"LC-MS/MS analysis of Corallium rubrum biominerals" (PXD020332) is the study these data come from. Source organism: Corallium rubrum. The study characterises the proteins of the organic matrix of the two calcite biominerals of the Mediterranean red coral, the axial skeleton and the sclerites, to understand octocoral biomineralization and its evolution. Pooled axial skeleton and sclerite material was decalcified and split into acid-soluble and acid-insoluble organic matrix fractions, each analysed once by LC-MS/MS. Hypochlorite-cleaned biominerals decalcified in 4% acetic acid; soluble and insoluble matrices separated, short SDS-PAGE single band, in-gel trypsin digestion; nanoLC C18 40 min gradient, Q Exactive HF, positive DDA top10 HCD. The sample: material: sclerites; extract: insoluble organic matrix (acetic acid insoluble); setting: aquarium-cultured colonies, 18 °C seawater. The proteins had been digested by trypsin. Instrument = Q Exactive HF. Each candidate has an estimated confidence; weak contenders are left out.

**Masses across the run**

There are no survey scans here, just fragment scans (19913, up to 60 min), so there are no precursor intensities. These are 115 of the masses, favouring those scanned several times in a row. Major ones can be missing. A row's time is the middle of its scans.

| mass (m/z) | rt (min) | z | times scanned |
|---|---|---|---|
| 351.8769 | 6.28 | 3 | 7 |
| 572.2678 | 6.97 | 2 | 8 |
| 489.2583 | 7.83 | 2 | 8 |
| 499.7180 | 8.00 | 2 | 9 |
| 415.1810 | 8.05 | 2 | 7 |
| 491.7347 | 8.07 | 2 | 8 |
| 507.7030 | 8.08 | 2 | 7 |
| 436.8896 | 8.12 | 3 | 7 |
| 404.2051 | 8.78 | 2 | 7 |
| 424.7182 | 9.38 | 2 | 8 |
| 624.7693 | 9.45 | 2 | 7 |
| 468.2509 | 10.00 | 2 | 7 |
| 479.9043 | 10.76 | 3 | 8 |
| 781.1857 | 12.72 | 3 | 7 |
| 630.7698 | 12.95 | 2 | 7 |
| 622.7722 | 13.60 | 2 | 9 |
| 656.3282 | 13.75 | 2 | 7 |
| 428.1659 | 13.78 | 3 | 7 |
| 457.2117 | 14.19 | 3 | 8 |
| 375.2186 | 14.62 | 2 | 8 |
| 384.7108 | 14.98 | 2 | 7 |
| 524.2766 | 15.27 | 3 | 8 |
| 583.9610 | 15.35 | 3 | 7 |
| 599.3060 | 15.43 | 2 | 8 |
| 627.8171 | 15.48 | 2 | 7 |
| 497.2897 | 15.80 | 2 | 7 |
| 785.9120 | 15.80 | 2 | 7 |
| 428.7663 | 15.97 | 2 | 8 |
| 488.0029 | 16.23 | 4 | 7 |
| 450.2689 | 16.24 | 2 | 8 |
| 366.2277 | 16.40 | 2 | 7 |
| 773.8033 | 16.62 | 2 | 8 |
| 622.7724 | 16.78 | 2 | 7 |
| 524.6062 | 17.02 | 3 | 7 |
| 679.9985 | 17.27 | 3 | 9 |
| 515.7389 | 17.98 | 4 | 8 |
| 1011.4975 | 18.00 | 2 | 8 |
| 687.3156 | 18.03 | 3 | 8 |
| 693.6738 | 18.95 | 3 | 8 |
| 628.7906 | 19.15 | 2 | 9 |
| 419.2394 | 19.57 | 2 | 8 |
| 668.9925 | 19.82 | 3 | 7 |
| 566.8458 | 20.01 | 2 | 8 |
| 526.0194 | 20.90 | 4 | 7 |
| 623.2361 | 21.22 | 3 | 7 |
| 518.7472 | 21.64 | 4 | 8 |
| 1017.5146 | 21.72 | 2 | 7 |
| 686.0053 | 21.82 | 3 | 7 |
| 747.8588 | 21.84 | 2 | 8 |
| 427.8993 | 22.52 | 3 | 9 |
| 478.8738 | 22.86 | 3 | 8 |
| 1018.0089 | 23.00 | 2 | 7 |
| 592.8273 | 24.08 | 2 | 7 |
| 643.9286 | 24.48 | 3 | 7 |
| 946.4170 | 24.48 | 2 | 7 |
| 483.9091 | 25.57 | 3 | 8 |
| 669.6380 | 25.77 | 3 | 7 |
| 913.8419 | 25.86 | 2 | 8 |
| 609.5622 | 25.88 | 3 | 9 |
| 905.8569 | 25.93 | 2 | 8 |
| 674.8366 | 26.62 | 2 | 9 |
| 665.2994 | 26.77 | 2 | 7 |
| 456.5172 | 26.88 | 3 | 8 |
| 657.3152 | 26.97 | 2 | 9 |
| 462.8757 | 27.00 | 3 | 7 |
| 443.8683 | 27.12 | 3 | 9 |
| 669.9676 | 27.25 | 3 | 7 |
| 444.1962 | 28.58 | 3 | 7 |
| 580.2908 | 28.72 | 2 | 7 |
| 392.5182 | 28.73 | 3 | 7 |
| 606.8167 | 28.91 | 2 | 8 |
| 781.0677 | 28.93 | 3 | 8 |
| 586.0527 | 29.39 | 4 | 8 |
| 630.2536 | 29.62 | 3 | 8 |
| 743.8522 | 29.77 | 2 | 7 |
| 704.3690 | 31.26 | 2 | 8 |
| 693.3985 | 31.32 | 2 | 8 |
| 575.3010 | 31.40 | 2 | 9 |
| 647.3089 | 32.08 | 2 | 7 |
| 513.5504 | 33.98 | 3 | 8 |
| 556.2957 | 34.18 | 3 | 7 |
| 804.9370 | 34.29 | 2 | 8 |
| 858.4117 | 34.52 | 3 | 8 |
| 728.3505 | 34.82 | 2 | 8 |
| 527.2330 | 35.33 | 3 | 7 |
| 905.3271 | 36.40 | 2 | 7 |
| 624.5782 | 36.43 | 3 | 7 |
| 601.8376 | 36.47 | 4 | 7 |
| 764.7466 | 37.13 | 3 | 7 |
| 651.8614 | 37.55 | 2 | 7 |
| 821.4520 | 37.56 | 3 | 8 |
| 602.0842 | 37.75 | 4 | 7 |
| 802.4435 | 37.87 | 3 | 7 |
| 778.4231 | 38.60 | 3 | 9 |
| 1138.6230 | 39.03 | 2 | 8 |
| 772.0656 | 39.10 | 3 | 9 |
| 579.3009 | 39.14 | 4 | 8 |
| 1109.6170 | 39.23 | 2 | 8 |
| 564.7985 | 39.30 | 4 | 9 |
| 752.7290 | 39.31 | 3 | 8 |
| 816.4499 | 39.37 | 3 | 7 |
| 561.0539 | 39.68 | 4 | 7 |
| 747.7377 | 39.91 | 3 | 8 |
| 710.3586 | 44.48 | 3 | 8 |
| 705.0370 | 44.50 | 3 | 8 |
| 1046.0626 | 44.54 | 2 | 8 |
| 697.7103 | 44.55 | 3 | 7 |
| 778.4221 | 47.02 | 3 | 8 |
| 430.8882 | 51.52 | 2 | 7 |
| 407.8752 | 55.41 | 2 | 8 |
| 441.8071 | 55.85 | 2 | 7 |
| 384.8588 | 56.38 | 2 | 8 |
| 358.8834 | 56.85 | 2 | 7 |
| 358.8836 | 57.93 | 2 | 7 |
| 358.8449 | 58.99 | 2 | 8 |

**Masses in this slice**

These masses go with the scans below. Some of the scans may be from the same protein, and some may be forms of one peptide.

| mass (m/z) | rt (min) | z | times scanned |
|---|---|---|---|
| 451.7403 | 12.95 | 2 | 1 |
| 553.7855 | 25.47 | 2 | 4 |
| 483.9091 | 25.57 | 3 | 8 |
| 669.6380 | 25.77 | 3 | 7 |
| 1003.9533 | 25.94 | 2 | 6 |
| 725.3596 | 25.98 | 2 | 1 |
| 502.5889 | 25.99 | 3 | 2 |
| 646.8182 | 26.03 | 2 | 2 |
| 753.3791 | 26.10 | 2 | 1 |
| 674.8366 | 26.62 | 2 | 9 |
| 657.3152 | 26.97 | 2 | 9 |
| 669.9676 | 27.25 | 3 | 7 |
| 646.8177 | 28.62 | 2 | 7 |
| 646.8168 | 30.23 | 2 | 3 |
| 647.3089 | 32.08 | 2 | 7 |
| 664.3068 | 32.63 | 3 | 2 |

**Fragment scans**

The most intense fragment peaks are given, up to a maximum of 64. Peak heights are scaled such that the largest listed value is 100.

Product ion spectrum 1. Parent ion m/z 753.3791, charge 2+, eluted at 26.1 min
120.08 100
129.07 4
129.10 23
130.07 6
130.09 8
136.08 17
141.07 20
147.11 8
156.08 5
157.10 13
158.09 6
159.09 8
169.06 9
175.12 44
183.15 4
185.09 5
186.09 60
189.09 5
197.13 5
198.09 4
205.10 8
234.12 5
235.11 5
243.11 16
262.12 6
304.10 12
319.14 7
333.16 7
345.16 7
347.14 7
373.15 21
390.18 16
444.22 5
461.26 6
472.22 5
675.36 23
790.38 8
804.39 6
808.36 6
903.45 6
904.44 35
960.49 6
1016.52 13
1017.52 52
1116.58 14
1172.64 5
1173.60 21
Leading candidate: ANFGVLNDWQK[+58.0055]R - 70%
Source protein: Scleritin (I1VRM5, Corallium rubrum), if the peptide is right
Fragment matches:
- 175.12: y1
- 675.36: y4
- 790.38: y5
- 904.44: y6
- 1017.52: y7
- 1116.58: y8
- 1173.60: y9
- 186.09: b2
- 333.16: b3
- 390.18: b4
- 169.06: b2-17
- 373.15: b4-17
- 472.22: b5-17
- 158.09: a2
- 129.10: int GV-28
- 157.10: int GV
- 205.10: int FG
- 234.12: int NF-28
- 262.12: int NF
- 319.14: int NFG
- 120.08: imm. F
- 159.09: imm. W

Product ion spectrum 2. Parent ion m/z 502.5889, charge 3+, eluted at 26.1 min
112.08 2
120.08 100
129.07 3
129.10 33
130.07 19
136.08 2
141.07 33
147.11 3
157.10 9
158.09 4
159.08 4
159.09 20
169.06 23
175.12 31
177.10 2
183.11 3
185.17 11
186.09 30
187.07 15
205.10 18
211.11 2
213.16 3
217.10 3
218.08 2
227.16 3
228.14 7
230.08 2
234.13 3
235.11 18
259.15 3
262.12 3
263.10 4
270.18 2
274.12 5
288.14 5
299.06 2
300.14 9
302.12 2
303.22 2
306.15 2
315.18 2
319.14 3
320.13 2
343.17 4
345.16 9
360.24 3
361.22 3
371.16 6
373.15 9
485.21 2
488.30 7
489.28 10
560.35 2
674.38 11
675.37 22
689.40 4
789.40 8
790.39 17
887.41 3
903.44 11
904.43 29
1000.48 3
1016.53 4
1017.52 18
Leading candidate: ANFGVLNDWQK[+58.0055]R - 75%
Source protein: Scleritin (I1VRM5, Corallium rubrum), if the peptide is right
Fragment matches:
- 175.12: y1
- 361.22: y2
- 489.28: y3
- 675.37: y4
- 790.39: y5
- 904.43: y6
- 1017.52: y7
- 186.09: b2
- 887.41: y6-17
- 169.06: b2-17
- 373.15: b4-17
- 158.09: a2
- 129.10: int GV-28
- 157.10: int GV
- 177.10: int FG-28
- 185.17: int VL-28
- 205.10: int FG
- 213.16: int VL
- 228.14: int LN
- 230.08: int ND
- 234.13: int NF-28
- 262.12: int NF
- 270.18: int GVL
- 274.12: int DW-28
- 302.12: int DW
- 319.14: int NFG
- 343.17: int LND
- 120.08: imm. F
- 159.09: imm. W

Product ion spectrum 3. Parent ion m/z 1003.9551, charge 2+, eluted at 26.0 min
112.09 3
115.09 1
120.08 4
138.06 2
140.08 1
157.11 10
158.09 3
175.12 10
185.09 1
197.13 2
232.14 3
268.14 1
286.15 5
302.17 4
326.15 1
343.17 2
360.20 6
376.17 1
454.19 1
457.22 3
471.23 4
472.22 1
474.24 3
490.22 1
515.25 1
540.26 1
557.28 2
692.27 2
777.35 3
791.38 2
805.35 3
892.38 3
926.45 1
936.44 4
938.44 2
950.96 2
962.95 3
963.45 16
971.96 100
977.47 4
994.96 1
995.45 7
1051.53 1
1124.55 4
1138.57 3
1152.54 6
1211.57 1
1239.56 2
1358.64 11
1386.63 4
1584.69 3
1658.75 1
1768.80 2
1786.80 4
Leading candidate: RQC[+57.0215]SC[+57.0215]ISIFSFM[+15.9949]NQGR - 99%
Source protein: Scleritin (I1VRM5, Corallium rubrum)
Fragment matches:
- 175.12: y1
- 232.14: y2
- 360.20: y3
- 474.24: y4
- 692.27: b5
- 805.35: b6
- 892.38: b7
- 1152.54: b9
- 1239.56: b10
- 1386.63: b11
- 157.11: y1-18
- 158.09: y1-17
- 343.17: y3-17
- 457.22: y4-17
- 557.28: y5-64
- 791.38: y7-64
- 1138.57: y10-64
- 1658.75: y14-64
- 1786.80: y15-64
- 268.14: b2-17
- 1768.80: b15-64
- 777.35: a6
- 1124.55: a9
- 1211.57: a10
- 1358.64: a11
- 971.96: parent-64^2+
- 994.96: parent-18^2+
- 995.45: parent-17^2+
- 112.09: imm. R-17
- 120.08: imm. F

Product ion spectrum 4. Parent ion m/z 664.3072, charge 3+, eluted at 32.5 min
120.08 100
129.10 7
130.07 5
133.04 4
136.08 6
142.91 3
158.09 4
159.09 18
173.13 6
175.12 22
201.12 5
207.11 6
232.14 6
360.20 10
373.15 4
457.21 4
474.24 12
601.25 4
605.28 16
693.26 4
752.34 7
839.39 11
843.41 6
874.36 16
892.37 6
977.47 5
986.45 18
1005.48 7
Relative to scan 3, the neutral mass is about 16.00 Da lighter. The peaks in common include scan 3's b7, y1, y2, y3 and y4.
Leading candidate: RQC[+57.0215]SC[+57.0215]ISIFSFMNQGR - 99%
Source protein: Scleritin (I1VRM5, Corallium rubrum)
Fragment matches:
- 175.12: y1
- 232.14: y2
- 360.20: y3
- 474.24: y4
- 605.28: y5
- 752.34: y6
- 839.39: y7
- 986.45: y8
- 892.37: b7
- 1005.48: b8
- 158.09: y1-17
- 457.21: y4-17
- 874.36: b7-18
- 977.47: a8
- 173.13: int IS-28
- 201.12: int IS
- 120.08: imm. F
- 133.04: imm. C(cam)

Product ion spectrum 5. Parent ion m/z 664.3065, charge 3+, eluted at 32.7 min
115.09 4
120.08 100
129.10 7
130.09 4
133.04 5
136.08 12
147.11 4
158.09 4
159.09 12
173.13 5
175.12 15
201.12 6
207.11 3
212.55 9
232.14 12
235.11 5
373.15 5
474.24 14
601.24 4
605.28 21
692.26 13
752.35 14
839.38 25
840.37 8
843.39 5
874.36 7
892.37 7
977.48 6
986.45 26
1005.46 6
The same precursor as scan 4 and at about the same time. The peaks in common include scan 4's b8, y1, y2, y4, y5, y6, y7 and y8.
Leading candidate: RQC[+57.0215]SC[+57.0215]ISIFSFMNQGR - 99%
Source protein: Scleritin (I1VRM5, Corallium rubrum)
Fragment matches:
- 175.12: y1
- 232.14: y2
- 474.24: y4
- 605.28: y5
- 752.35: y6
- 839.38: y7
- 986.45: y8
- 692.26: b5
- 892.37: b7
- 1005.46: b8
- 158.09: y1-17
- 874.36: b7-18
- 173.13: int IS-28
- 201.12: int IS
- 207.11: int FS-28
- 235.11: int FS
- 120.08: imm. F
- 133.04: imm. C(cam)

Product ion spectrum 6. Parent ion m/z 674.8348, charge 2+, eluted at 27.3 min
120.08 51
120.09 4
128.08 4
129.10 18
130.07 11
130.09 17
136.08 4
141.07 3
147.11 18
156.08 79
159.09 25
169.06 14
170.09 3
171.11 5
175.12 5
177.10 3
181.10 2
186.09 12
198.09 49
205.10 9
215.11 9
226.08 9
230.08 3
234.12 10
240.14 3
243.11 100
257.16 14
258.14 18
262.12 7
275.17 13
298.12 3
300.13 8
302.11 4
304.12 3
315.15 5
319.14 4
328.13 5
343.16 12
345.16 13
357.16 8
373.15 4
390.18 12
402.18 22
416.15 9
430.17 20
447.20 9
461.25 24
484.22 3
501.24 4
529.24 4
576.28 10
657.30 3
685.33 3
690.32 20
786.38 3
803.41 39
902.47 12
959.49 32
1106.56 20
Leading candidate: [+57.0215]-ANFGVLNDWQK - 45%
Source protein: Scleritin (I1VRM5, Corallium rubrum), if the peptide is right
Fragment matches:
- 147.11: y1
- 275.17: y2
- 461.25: y3
- 576.28: y4
- 690.32: y5
- 803.41: y6
- 902.47: y7
- 959.49: y8
- 1106.56: y9
- 243.11: b2
- 390.18: b3
- 447.20: b4
- 129.10: y1-18
- 130.09: y1-17
- 257.16: y2-18
- 258.14: y2-17
- 786.38: y6-17
- 226.08: b2-17
- 373.15: b3-17
- 430.17: b4-17
- 529.24: b5-17
- 215.11: a2
- 177.10: int FG-28
- 205.10: int FG
- 230.08: int ND
- 234.12: int NF-28
- 262.12: int NF
- 302.11: int DW
- 315.15: int WQ
- 319.14: int NFG
- 343.16: int LND
- 416.15: int NDW
- 120.08: imm. F
- 159.09: imm. W

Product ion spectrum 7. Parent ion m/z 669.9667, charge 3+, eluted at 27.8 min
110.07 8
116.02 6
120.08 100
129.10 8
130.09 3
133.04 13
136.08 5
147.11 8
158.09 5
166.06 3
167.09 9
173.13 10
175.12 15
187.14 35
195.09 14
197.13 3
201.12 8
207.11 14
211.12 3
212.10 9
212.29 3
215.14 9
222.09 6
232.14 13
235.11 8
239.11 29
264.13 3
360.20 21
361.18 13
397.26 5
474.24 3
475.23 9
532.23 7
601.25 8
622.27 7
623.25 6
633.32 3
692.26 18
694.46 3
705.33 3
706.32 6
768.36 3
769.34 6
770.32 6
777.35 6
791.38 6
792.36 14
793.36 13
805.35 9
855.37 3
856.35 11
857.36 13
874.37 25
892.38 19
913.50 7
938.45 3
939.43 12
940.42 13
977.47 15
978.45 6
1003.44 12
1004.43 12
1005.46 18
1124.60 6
Relative to scan 3, the neutral mass is about 0.98 Da heavier. Shared peaks include scan 3's b5, b6, b7, y1, y2 and y3. Shifted by that mass: scan 3's y4 to 475.23.
Leading candidate: RQC[+57.0215]SC[+57.0215]ISIFSFM[+15.9949]N[+0.9840]QGR - 65%; else RQC[+57.0215]SC[+57.0215]ISIFSFM[+15.9949]NQ[+0.9840]GR - 35%
Source protein: Scleritin (I1VRM5, Corallium rubrum)
Fragment matches (top candidate):
- 175.12: y1
- 232.14: y2
- 360.20: y3
- 475.23: y4
- 622.27: y5
- 769.34: y6
- 856.35: y7
- 1003.44: y8
- 532.23: b4
- 692.26: b5
- 805.35: b6
- 892.38: b7
- 1005.46: b8
- 158.09: y1-17
- 705.33: y6-64
- 792.36: y7-64
- 939.43: y8-64
- 874.37: b7-18
- 777.35: a6
- 977.47: a8
- 173.13: int IS-28
- 201.12: int IS
- 207.11: int FS-28
- 235.11: int FS
- 474.24: int C[+57.0215]ISI
- 120.08: imm. F
- 133.04: imm. C(cam)

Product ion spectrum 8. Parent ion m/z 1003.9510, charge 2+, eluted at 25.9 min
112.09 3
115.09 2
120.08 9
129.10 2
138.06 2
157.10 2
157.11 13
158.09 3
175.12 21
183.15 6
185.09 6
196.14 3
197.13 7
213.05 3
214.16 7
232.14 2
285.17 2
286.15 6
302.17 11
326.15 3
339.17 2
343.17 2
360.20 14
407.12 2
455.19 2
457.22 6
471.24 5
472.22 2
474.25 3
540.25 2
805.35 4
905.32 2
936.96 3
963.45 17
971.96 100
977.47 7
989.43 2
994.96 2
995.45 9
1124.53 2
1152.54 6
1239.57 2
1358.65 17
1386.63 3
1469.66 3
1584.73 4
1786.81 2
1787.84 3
The same precursor as scan 3 and at about the same time. Recurring here: scan 3's b6, b9, b10, b11, y1, y2, y3 and y4.
Leading candidate: RQC[+57.0215]SC[+57.0215]ISIFSFM[+15.9949]NQGR - 99%
Source protein: Scleritin (I1VRM5, Corallium rubrum)
Fragment matches:
- 175.12: y1
- 232.14: y2
- 360.20: y3
- 474.25: y4
- 285.17: b2
- 805.35: b6
- 1152.54: b9
- 1239.57: b10
- 1386.63: b11
- 157.11: y1-18
- 158.09: y1-17
- 343.17: y3-17
- 457.22: y4-17
- 1786.81: y15-64
- 1358.65: a11
- 971.96: parent-64^2+
- 994.96: parent-18^2+
- 995.45: parent-17^2+
- 112.09: imm. R-17
- 120.08: imm. F

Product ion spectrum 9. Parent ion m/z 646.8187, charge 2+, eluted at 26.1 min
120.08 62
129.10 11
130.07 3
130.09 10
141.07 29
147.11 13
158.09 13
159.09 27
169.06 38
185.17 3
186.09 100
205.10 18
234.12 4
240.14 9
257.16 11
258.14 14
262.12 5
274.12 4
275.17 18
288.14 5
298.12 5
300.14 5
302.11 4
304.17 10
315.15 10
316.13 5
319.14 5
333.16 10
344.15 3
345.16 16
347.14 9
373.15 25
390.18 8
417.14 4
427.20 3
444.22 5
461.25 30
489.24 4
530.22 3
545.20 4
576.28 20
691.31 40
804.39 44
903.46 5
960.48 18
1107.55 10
Leading candidate: ANFGVLN[+0.9840]DWQK - 99%
Source protein: Scleritin (I1VRM5, Corallium rubrum)
Fragment matches:
- 147.11: y1
- 275.17: y2
- 461.25: y3
- 576.28: y4
- 691.31: y5
- 804.39: y6
- 903.46: y7
- 960.48: y8
- 1107.55: y9
- 186.09: b2
- 333.16: b3
- 390.18: b4
- 489.24: b5
- 129.10: y1-18
- 130.09: y1-17
- 257.16: y2-18
- 258.14: y2-17
- 444.22: y3-17
- 169.06: b2-17
- 315.15: b3-18
- 316.13: b3-17
- 373.15: b4-17
- 158.09: a2
- 205.10: int FG
- 234.12: int NF-28
- 262.12: int NF
- 274.12: int DW-28
- 302.11: int DW
- 304.17: int FGV
- 319.14: int NFG
- 344.15: int LN[+0.9840]D
- 417.14: int N[+0.9840]DW
- 530.22: int LN[+0.9840]DW
- 545.20: int N[+0.9840]DWQ
- 120.08: imm. F
- 159.09: imm. W

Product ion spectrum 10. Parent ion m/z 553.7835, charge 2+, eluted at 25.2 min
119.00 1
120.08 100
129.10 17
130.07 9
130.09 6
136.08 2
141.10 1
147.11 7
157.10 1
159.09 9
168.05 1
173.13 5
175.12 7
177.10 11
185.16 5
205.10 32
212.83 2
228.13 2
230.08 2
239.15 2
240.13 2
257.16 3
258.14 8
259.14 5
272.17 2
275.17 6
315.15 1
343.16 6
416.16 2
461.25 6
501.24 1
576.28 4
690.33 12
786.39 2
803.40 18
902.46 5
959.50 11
Compared with scan 9, the neutral mass is about 186.07 Da lighter. Shared peaks include scan 9's y1, y2, y3 and y4.
Leading candidate: FGVLNDWQK - 99%
Source protein: Scleritin (I1VRM5, Corallium rubrum)
Fragment matches:
- 147.11: y1
- 275.17: y2
- 461.25: y3
- 576.28: y4
- 690.33: y5
- 803.40: y6
- 959.50: y8
- 205.10: b2
- 129.10: y1-18
- 130.09: y1-17
- 257.16: y2-18
- 258.14: y2-17
- 177.10: a2
- 157.10: int GV
- 228.13: int LN
- 230.08: int ND
- 315.15: int WQ
- 343.16: int LND
- 416.16: int NDW
- 120.08: imm. F
- 159.09: imm. W

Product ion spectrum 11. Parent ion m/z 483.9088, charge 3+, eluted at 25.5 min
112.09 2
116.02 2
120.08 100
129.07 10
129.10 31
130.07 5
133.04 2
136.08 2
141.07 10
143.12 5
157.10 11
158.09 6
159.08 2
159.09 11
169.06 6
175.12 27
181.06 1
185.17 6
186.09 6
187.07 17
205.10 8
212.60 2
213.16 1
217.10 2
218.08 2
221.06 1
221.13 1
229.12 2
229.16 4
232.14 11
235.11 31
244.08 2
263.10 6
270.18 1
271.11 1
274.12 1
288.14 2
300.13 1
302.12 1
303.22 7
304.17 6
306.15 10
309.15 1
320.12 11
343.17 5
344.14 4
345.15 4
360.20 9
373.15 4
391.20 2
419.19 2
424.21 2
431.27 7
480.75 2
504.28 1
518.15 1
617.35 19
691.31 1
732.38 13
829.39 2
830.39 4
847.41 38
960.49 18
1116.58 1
Leading candidate: AN[+0.9840]FGVLN[+0.9840]DWQKR - 90%
Source protein: Scleritin (I1VRM5, Corallium rubrum)
Fragment matches:
- 175.12: y1
- 303.22: y2
- 431.27: y3
- 617.35: y4
- 732.38: y5
- 847.41: y6
- 424.21: y6^2+
- 960.49: y7
- 480.75: y7^2+
- 1116.58: y9
- 187.07: b2
- 158.09: y1-17
- 829.39: y6-18
- 830.39: y6-17
- 169.06: b2-18
- 373.15: b4-18
- 159.08: a2
- 306.15: a3
- 129.10: int GV-28
- 157.10: int GV
- 185.17: int VL-28
- 205.10: int FG
- 213.16: int VL
- 229.12: int LN[+0.9840]
- 235.11: int N[+0.9840]F-28
- 263.10: int N[+0.9840]F
- 270.18: int GVL
- 274.12: int DW-28
- 302.12: int DW
- 304.17: int FGV
- 320.12: int N[+0.9840]FG
- 344.14: int LN[+0.9840]D
- 419.19: int N[+0.9840]FGV
- 112.09: imm. R-17
- 120.08: imm. F
- 159.09: imm. W

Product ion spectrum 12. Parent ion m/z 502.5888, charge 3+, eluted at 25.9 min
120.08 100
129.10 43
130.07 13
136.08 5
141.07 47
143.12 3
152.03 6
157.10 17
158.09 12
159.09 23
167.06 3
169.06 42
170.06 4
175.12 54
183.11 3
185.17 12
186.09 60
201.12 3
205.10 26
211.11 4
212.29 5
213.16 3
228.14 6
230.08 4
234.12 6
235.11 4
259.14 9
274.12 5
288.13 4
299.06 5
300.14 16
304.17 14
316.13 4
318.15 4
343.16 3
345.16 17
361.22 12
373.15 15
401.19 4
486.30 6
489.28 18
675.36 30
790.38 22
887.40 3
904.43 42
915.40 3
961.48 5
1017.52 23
Against scan 9, this peptide measures about 213.12 Da heavier. The peaks in common include scan 9's b2. Moved by the same mass: scan 9's y5 to 904.43 (y6 here), y6 to 1017.52 (y7 here).
Leading candidate: ANFGVLNDWQK[+58.0055]R - 75%
Source protein: Scleritin (I1VRM5, Corallium rubrum), if the peptide is right
Fragment matches:
- 175.12: y1
- 361.22: y2
- 489.28: y3
- 675.36: y4
- 790.38: y5
- 904.43: y6
- 1017.52: y7
- 186.09: b2
- 887.40: y6-17
- 169.06: b2-17
- 316.13: b3-17
- 373.15: b4-17
- 158.09: a2
- 129.10: int GV-28
- 157.10: int GV
- 185.17: int VL-28
- 205.10: int FG
- 213.16: int VL
- 228.14: int LN
- 230.08: int ND
- 304.17: int FGV
- 343.16: int LND
- 120.08: imm. F
- 159.09: imm. W

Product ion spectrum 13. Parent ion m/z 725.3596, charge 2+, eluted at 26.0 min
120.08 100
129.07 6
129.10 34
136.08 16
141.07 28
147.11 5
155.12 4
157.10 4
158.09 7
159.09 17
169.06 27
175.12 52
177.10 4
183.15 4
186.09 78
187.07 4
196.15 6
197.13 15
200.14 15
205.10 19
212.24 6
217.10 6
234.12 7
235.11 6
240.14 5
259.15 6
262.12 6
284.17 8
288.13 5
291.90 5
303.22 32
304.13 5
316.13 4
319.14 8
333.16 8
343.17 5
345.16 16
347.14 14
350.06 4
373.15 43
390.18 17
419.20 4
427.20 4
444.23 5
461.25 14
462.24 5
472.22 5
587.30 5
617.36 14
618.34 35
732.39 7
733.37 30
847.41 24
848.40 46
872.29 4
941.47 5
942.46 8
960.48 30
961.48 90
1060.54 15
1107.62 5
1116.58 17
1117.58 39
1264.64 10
Compared with scan 9, the neutral mass is about 157.08 Da heavier. The peaks in common include that scan's b2, b3 and b4. Moved by the same mass: that scan's y3 to 618.34 (y4 here), y4 to 733.37 (y5 here), y5 to 848.40 (y6 here), y6 to 961.48 (y7 here), y7 to 1060.54 (y8 here).
Leading candidate: ANFGVLN[+0.9840]DWQ[+0.9840]KR - 98%
Source protein: Scleritin (I1VRM5, Corallium rubrum)
Fragment matches:
- 175.12: y1
- 303.22: y2
- 618.34: y4
- 733.37: y5
- 848.40: y6
- 961.48: y7
- 1060.54: y8
- 1264.64: y10
- 186.09: b2
- 333.16: b3
- 390.18: b4
- 169.06: b2-17
- 316.13: b3-17
- 373.15: b4-17
- 472.22: b5-17
- 158.09: a2
- 129.10: int GV-28
- 157.10: int GV
- 177.10: int FG-28
- 205.10: int FG
- 234.12: int NF-28
- 262.12: int NF
- 319.14: int NFG
- 444.23: int WQ[+0.9840]K
- 120.08: imm. F
- 159.09: imm. W

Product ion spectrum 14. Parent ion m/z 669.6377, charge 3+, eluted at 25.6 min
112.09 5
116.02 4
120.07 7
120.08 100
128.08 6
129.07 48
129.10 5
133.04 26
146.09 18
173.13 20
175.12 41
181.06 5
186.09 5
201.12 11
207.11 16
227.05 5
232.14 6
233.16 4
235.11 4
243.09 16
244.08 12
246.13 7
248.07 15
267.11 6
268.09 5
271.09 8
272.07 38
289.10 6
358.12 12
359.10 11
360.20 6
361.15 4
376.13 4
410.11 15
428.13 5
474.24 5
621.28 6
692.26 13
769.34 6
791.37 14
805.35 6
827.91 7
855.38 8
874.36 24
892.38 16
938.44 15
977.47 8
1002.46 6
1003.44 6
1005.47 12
Same neutral mass as scan 8, at another charge and at about the same time. Recurring here: scan 8's b6, y1, y2, y3 and y4.
Leading candidate: RQC[+57.0215]SC[+57.0215]ISIFSFM[+15.9949]NQGR - 99%
Source protein: Scleritin (I1VRM5, Corallium rubrum)
Fragment matches:
- 175.12: y1
- 232.14: y2
- 360.20: y3
- 474.24: y4
- 621.28: y5
- 855.38: y7
- 1002.46: y8
- 692.26: b5
- 805.35: b6
- 892.38: b7
- 1005.47: b8
- 938.44: y8-64
- 874.36: b7-18
- 977.47: a8
- 358.12: int QC[+57.0215]S-18
- 361.15: int SC[+57.0215]I
- 376.13: int QC[+57.0215]S
- 112.09: imm. R-17
- 120.08: imm. F
- 133.04: imm. C(cam)

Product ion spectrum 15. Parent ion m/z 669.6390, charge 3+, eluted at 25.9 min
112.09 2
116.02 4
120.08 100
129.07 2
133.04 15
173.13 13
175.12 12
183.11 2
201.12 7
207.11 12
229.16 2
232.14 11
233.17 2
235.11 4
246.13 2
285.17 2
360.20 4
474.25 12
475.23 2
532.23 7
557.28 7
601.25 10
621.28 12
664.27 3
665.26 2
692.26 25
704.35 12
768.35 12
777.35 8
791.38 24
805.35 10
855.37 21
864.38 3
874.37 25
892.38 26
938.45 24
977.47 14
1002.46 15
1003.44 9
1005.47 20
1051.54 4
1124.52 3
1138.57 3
The same neutral mass as scan 3, at another charge and at about the same time. Shared peaks include scan 3's b5, b6, b7, y1, y2, y3 and y4.
Leading candidate: RQC[+57.0215]SC[+57.0215]ISIFSFM[+15.9949]NQGR - 99%
Source protein: Scleritin (I1VRM5, Corallium rubrum)
Fragment matches:
- 175.12: y1
- 232.14: y2
- 360.20: y3
- 474.25: y4
- 621.28: y5
- 768.35: y6
- 855.37: y7
- 285.17: b2
- 532.23: b4
- 692.26: b5
- 805.35: b6
- 892.38: b7
- 1005.47: b8
- 557.28: y5-64
- 704.35: y6-64
- 791.38: y7-64
- 938.45: y8-64
- 1051.54: y9-64
- 1138.57: y10-64
- 874.37: b7-18
- 664.27: a5
- 864.38: a7
- 977.47: a8
- 173.13: int IS-28
- 183.11: int IS-18
- 201.12: int IS
- 207.11: int FS-28
- 235.11: int FS
- 112.09: imm. R-17
- 120.08: imm. F
- 133.04: imm. C(cam)

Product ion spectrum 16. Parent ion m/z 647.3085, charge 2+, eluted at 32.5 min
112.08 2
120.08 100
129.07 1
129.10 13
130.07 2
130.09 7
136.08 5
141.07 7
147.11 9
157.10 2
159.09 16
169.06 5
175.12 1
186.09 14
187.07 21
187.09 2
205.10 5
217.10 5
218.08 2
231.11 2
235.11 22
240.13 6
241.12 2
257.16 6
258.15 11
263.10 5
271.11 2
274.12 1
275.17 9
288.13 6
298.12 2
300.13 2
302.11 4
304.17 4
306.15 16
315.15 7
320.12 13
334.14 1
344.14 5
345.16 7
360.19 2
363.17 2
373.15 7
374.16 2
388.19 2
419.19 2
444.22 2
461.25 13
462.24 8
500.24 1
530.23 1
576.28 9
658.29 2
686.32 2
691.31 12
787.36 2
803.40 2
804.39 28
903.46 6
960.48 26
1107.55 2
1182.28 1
Against scan 9, the neutral mass is about 0.98 Da heavier. Shared peaks include that scan's y2, y3, y4, y5, y6, y7, y8 and y9. Moved by the same mass: scan 9's b2 to 187.07, b3 to 334.14.
Leading candidate: AN[+0.9840]FGVLN[+0.9840]DWQK - 98%
Source protein: Scleritin (I1VRM5, Corallium rubrum)
Fragment matches:
- 147.11: y1
- 275.17: y2
- 461.25: y3
- 576.28: y4
- 691.31: y5
- 804.39: y6
- 903.46: y7
- 960.48: y8
- 1107.55: y9
- 187.07: b2
- 334.14: b3
- 129.10: y1-18
- 130.09: y1-17
- 257.16: y2-18
- 258.15: y2-17
- 444.22: y3-17
- 787.36: y6-17
- 169.06: b2-18
- 373.15: b4-18
- 306.15: a3
- 157.10: int GV
- 205.10: int FG
- 235.11: int N[+0.9840]F-28
- 263.10: int N[+0.9840]F
- 274.12: int DW-28
- 302.11: int DW
- 304.17: int FGV
- 315.15: int WQ
- 320.12: int N[+0.9840]FG
- 344.14: int LN[+0.9840]D
- 530.23: int LN[+0.9840]DW
- 120.08: imm. F
- 159.09: imm. W

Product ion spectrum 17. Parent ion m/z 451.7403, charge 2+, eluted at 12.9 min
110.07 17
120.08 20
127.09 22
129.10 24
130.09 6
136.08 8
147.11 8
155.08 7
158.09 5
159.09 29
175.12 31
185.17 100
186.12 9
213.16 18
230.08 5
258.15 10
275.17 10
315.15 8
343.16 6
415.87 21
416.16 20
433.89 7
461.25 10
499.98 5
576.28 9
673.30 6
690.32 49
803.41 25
Compared with scan 10, the neutral mass is about 204.09 Da lighter. The peaks in common include scan 10's y1, y2, y3, y4, y5 and y6.
Leading candidate: VLNDWQK - 99%
Source protein: Scleritin (I1VRM5, Corallium rubrum)
Fragment matches:
- 147.11: y1
- 275.17: y2
- 461.25: y3
- 576.28: y4
- 690.32: y5
- 803.41: y6
- 213.16: b2
- 129.10: y1-18
- 130.09: y1-17
- 258.15: y2-17
- 673.30: y5-17
- 185.17: a2
- 230.08: int ND
- 315.15: int WQ
- 343.16: int LND
- 416.16: int NDW
- 159.09: imm. W

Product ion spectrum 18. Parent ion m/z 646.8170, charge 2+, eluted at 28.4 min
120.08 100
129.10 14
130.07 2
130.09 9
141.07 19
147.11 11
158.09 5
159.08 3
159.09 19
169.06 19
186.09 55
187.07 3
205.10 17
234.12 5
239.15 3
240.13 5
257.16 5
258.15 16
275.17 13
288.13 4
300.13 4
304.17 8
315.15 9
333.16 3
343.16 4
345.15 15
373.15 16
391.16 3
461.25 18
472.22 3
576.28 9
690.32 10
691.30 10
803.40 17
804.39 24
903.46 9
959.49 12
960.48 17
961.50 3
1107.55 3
The same precursor as scan 9, but 2 min later. The peaks in common include that scan's y2, y3, y4, y5, y6, y7, y8 and y9.
Leading candidate: ANFGVLN[+0.9840]DWQK - 90%
Source protein: Scleritin (I1VRM5, Corallium rubrum)
Fragment matches:
- 147.11: y1
- 275.17: y2
- 461.25: y3
- 576.28: y4
- 691.30: y5
- 804.39: y6
- 903.46: y7
- 960.48: y8
- 1107.55: y9
- 186.09: b2
- 333.16: b3
- 129.10: y1-18
- 130.09: y1-17
- 257.16: y2-18
- 258.15: y2-17
- 169.06: b2-17
- 315.15: b3-18
- 373.15: b4-17
- 472.22: b5-17
- 158.09: a2
- 205.10: int FG
- 304.17: int FGV
- 120.08: imm. F
- 159.09: imm. W

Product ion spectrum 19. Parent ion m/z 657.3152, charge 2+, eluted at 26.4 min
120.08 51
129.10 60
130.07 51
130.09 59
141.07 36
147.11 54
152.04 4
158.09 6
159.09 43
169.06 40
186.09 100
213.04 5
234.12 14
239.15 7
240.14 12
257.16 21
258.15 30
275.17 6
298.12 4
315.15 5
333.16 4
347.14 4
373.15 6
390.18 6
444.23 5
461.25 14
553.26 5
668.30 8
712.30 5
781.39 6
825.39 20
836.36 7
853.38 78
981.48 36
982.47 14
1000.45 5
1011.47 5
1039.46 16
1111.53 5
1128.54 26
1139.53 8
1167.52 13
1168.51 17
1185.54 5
Against scan 16, this peptide measures about 20.01 Da heavier. Shared peaks include scan 16's y1, y2 and y3.
Leading candidate: ANFGVLNDWQK and a sodium ion in place of a proton (+21.982 Da), position not fixed by the fragments - 90%
Source protein: Scleritin (I1VRM5, Corallium rubrum)
Fragment matches:
- 147.11: y1
- 275.17: y2
- 461.25: y3
- 712.30: y5
- 825.39: y6
- 981.48: y8
- 1128.54: y9
- 186.09: b2
- 333.16: b3
- 390.18: b4
- 853.38: b8
- 1039.46: b9
- 1167.52: b10
- 129.10: y1-18
- 130.09: y1-17
- 257.16: y2-18
- 258.15: y2-17
- 444.23: y3-17
- 1111.53: y9-17
- 169.06: b2-17
- 315.15: b3-18
- 373.15: b4-17
- 836.36: b8-17
- 158.09: a2
- 120.08: imm. F
- 159.09: imm. W

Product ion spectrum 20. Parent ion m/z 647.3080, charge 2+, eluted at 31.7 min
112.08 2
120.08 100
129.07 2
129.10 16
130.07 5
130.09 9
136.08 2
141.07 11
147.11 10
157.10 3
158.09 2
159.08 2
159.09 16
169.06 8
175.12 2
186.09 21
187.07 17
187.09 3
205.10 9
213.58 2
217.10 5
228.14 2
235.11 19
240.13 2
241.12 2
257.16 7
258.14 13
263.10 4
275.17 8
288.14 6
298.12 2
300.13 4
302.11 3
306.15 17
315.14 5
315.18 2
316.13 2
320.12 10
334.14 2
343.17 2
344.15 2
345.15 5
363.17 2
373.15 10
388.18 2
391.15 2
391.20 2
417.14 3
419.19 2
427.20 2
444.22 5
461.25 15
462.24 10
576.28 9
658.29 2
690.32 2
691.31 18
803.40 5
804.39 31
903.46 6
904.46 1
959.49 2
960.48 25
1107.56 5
Same precursor as scan 16. Shared peaks include that scan's y2, y3, y4, y5, y6, y7, y8 and y9.
Leading candidate: AN[+0.9840]FGVLN[+0.9840]DWQK - 98%
Source protein: Scleritin (I1VRM5, Corallium rubrum)
Fragment matches:
- 147.11: y1
- 275.17: y2
- 461.25: y3
- 576.28: y4
- 691.31: y5
- 804.39: y6
- 903.46: y7
- 960.48: y8
- 1107.56: y9
- 187.07: b2
- 334.14: b3
- 129.10: y1-18
- 130.09: y1-17
- 257.16: y2-18
- 258.14: y2-17
- 444.22: y3-17
- 169.06: b2-18
- 316.13: b3-18
- 373.15: b4-18
- 159.08: a2
- 306.15: a3
- 157.10: int GV
- 205.10: int FG
- 235.11: int N[+0.9840]F-28
- 263.10: int N[+0.9840]F
- 302.11: int DW
- 315.14: int WQ
- 320.12: int N[+0.9840]FG
- 344.15: int LN[+0.9840]D
- 417.14: int N[+0.9840]DW
- 419.19: int N[+0.9840]FGV
- 120.08: imm. F
- 159.09: imm. W

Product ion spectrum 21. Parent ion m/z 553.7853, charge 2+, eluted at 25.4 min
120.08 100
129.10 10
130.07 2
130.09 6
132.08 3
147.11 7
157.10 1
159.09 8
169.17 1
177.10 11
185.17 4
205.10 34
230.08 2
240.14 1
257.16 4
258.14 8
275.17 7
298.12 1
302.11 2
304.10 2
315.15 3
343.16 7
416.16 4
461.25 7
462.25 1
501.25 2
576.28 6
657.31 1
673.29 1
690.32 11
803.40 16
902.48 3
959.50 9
Same precursor as scan 10 and at about the same time. The peaks in common include that scan's b2, y1, y2, y3, y4, y5, y6 and y8.
Leading candidate: FGVLNDWQK - 99%
Source protein: Scleritin (I1VRM5, Corallium rubrum)
Fragment matches:
- 147.11: y1
- 275.17: y2
- 461.25: y3
- 576.28: y4
- 690.32: y5
- 803.40: y6
- 902.48: y7
- 959.50: y8
- 205.10: b2
- 129.10: y1-18
- 130.09: y1-17
- 257.16: y2-18
- 258.14: y2-17
- 673.29: y5-17
- 177.10: a2
- 157.10: int GV
- 230.08: int ND
- 302.11: int DW
- 315.15: int WQ
- 343.16: int LND
- 416.16: int NDW
- 120.08: imm. F
- 159.09: imm. W

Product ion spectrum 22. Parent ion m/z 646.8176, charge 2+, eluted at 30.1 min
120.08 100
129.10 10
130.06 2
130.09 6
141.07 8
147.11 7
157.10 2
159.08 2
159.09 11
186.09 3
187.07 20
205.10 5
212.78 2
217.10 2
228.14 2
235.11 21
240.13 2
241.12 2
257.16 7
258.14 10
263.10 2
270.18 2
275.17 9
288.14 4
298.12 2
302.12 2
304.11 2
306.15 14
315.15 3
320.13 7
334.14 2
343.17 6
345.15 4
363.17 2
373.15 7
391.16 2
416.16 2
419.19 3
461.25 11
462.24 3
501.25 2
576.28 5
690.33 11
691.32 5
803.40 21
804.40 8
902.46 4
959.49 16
Same precursor as scan 18, but 2 min later. A modification may sit on another residue here, which would move the fragments between the two sites. The peaks in common include scan 18's y1, y2, y3 and y4.
Leading candidate: AN[+0.9840]FGVLNDWQK - 98%
Source protein: Scleritin (I1VRM5, Corallium rubrum)
Fragment matches:
- 147.11: y1
- 275.17: y2
- 461.25: y3
- 576.28: y4
- 803.40: y6
- 959.49: y8
- 187.07: b2
- 334.14: b3
- 391.16: b4
- 129.10: y1-18
- 130.09: y1-17
- 257.16: y2-18
- 258.14: y2-17
- 373.15: b4-18
- 159.08: a2
- 306.15: a3
- 157.10: int GV
- 205.10: int FG
- 228.14: int LN
- 235.11: int N[+0.9840]F-28
- 263.10: int N[+0.9840]F
- 270.18: int GVL
- 315.15: int WQ
- 320.13: int N[+0.9840]FG
- 416.16: int NDW
- 419.19: int N[+0.9840]FGV
- 120.08: imm. F
- 159.09: imm. W

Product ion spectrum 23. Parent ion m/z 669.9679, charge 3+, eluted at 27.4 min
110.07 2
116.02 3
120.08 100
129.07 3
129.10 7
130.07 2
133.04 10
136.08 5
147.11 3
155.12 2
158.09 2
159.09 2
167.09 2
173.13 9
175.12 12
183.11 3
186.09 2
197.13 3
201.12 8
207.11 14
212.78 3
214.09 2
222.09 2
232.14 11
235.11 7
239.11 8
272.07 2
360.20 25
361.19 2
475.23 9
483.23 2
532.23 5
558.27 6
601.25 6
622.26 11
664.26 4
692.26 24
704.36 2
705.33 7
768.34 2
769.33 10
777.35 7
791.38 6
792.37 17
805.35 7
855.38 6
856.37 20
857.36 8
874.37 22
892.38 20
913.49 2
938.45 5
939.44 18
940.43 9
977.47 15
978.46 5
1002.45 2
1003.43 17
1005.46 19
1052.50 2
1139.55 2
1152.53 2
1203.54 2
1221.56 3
Compared with scan 3, this peptide measures about 0.99 Da heavier. The peaks in common include scan 3's b5, b6, b7, b9, y1, y2 and y3. Shifted by that mass: scan 3's y4 to 475.23.
Leading candidate: RQC[+57.0215]SC[+57.0215]ISIFSFM[+15.9949]N[+0.9840]QGR - 95%; else RQC[+57.0215]SC[+57.0215]ISIFSFM[+15.9949]NQ[+0.9840]GR - 5%
Source protein: Scleritin (I1VRM5, Corallium rubrum)
Fragment matches (top candidate):
- 175.12: y1
- 232.14: y2
- 360.20: y3
- 475.23: y4
- 622.26: y5
- 769.33: y6
- 856.37: y7
- 1003.43: y8
- 1203.54: y10
- 532.23: b4
- 692.26: b5
- 805.35: b6
- 892.38: b7
- 1005.46: b8
- 1152.53: b9
- 158.09: y1-17
- 558.27: y5-64
- 705.33: y6-64
- 792.37: y7-64
- 1139.55: y10-64
- 874.37: b7-18
- 1221.56: b10-18
- 664.26: a5
- 777.35: a6
- 977.47: a8
- 173.13: int IS-28
- 183.11: int IS-18
- 201.12: int IS
- 207.11: int FS-28
- 235.11: int FS
- 120.08: imm. F
- 133.04: imm. C(cam)

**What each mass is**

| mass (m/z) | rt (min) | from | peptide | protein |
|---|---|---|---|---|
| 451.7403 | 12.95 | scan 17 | VLNDWQK | Scleritin (I1VRM5) |
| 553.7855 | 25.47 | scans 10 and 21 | FGVLNDWQK | Scleritin (I1VRM5) |
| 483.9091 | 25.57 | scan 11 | AN[+0.9840]FGVLN[+0.9840]DWQKR | Scleritin (I1VRM5) |
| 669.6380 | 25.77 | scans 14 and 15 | RQC[+57.0215]SC[+57.0215]ISIFSFM[+15.9949]NQGR | Scleritin (I1VRM5) |
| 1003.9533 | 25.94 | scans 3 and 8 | RQC[+57.0215]SC[+57.0215]ISIFSFM[+15.9949]NQGR | Scleritin (I1VRM5) |
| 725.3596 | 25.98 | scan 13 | ANFGVLN[+0.9840]DWQ[+0.9840]KR | Scleritin (I1VRM5) |
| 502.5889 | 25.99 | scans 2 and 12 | ANFGVLNDWQK[+58.0055]R (uncertain) | Scleritin (I1VRM5), if the peptide is right |
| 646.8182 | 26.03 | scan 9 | ANFGVLN[+0.9840]DWQK | Scleritin (I1VRM5) |
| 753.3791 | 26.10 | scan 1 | ANFGVLNDWQK[+58.0055]R (uncertain) | Scleritin (I1VRM5), if the peptide is right |
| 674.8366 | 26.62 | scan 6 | [+57.0215]-ANFGVLNDWQK (only a guess) | Scleritin (I1VRM5), if the peptide is right |
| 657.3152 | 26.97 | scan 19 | ANFGVLNDWQK + a sodium ion in place of a proton (+21.982 Da) (site open) | Scleritin (I1VRM5) |
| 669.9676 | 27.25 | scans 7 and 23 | RQC[+57.0215]SC[+57.0215]ISIFSFM[+15.9949]N[+0.9840]QGR (site uncertain) | Scleritin (I1VRM5) |
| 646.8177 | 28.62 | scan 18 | ANFGVLN[+0.9840]DWQK | Scleritin (I1VRM5) |
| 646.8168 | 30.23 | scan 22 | AN[+0.9840]FGVLNDWQK | Scleritin (I1VRM5) |
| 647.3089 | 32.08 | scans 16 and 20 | AN[+0.9840]FGVLN[+0.9840]DWQK | Scleritin (I1VRM5) |
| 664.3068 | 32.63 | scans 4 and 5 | RQC[+57.0215]SC[+57.0215]ISIFSFMNQGR | Scleritin (I1VRM5) |

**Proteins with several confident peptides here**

- Scans 3, 4, 5, 7, 8, 9, 10, 11, 13, 14, 15, 16, 17, 18, 19, 20, 21, 22 and 23: 5 peptides of Scleritin (I1VRM5, Corallium rubrum). These scans cover residues 78-104 of its 155 residues. Scans 1, 2, 6 and 12 may belong here too.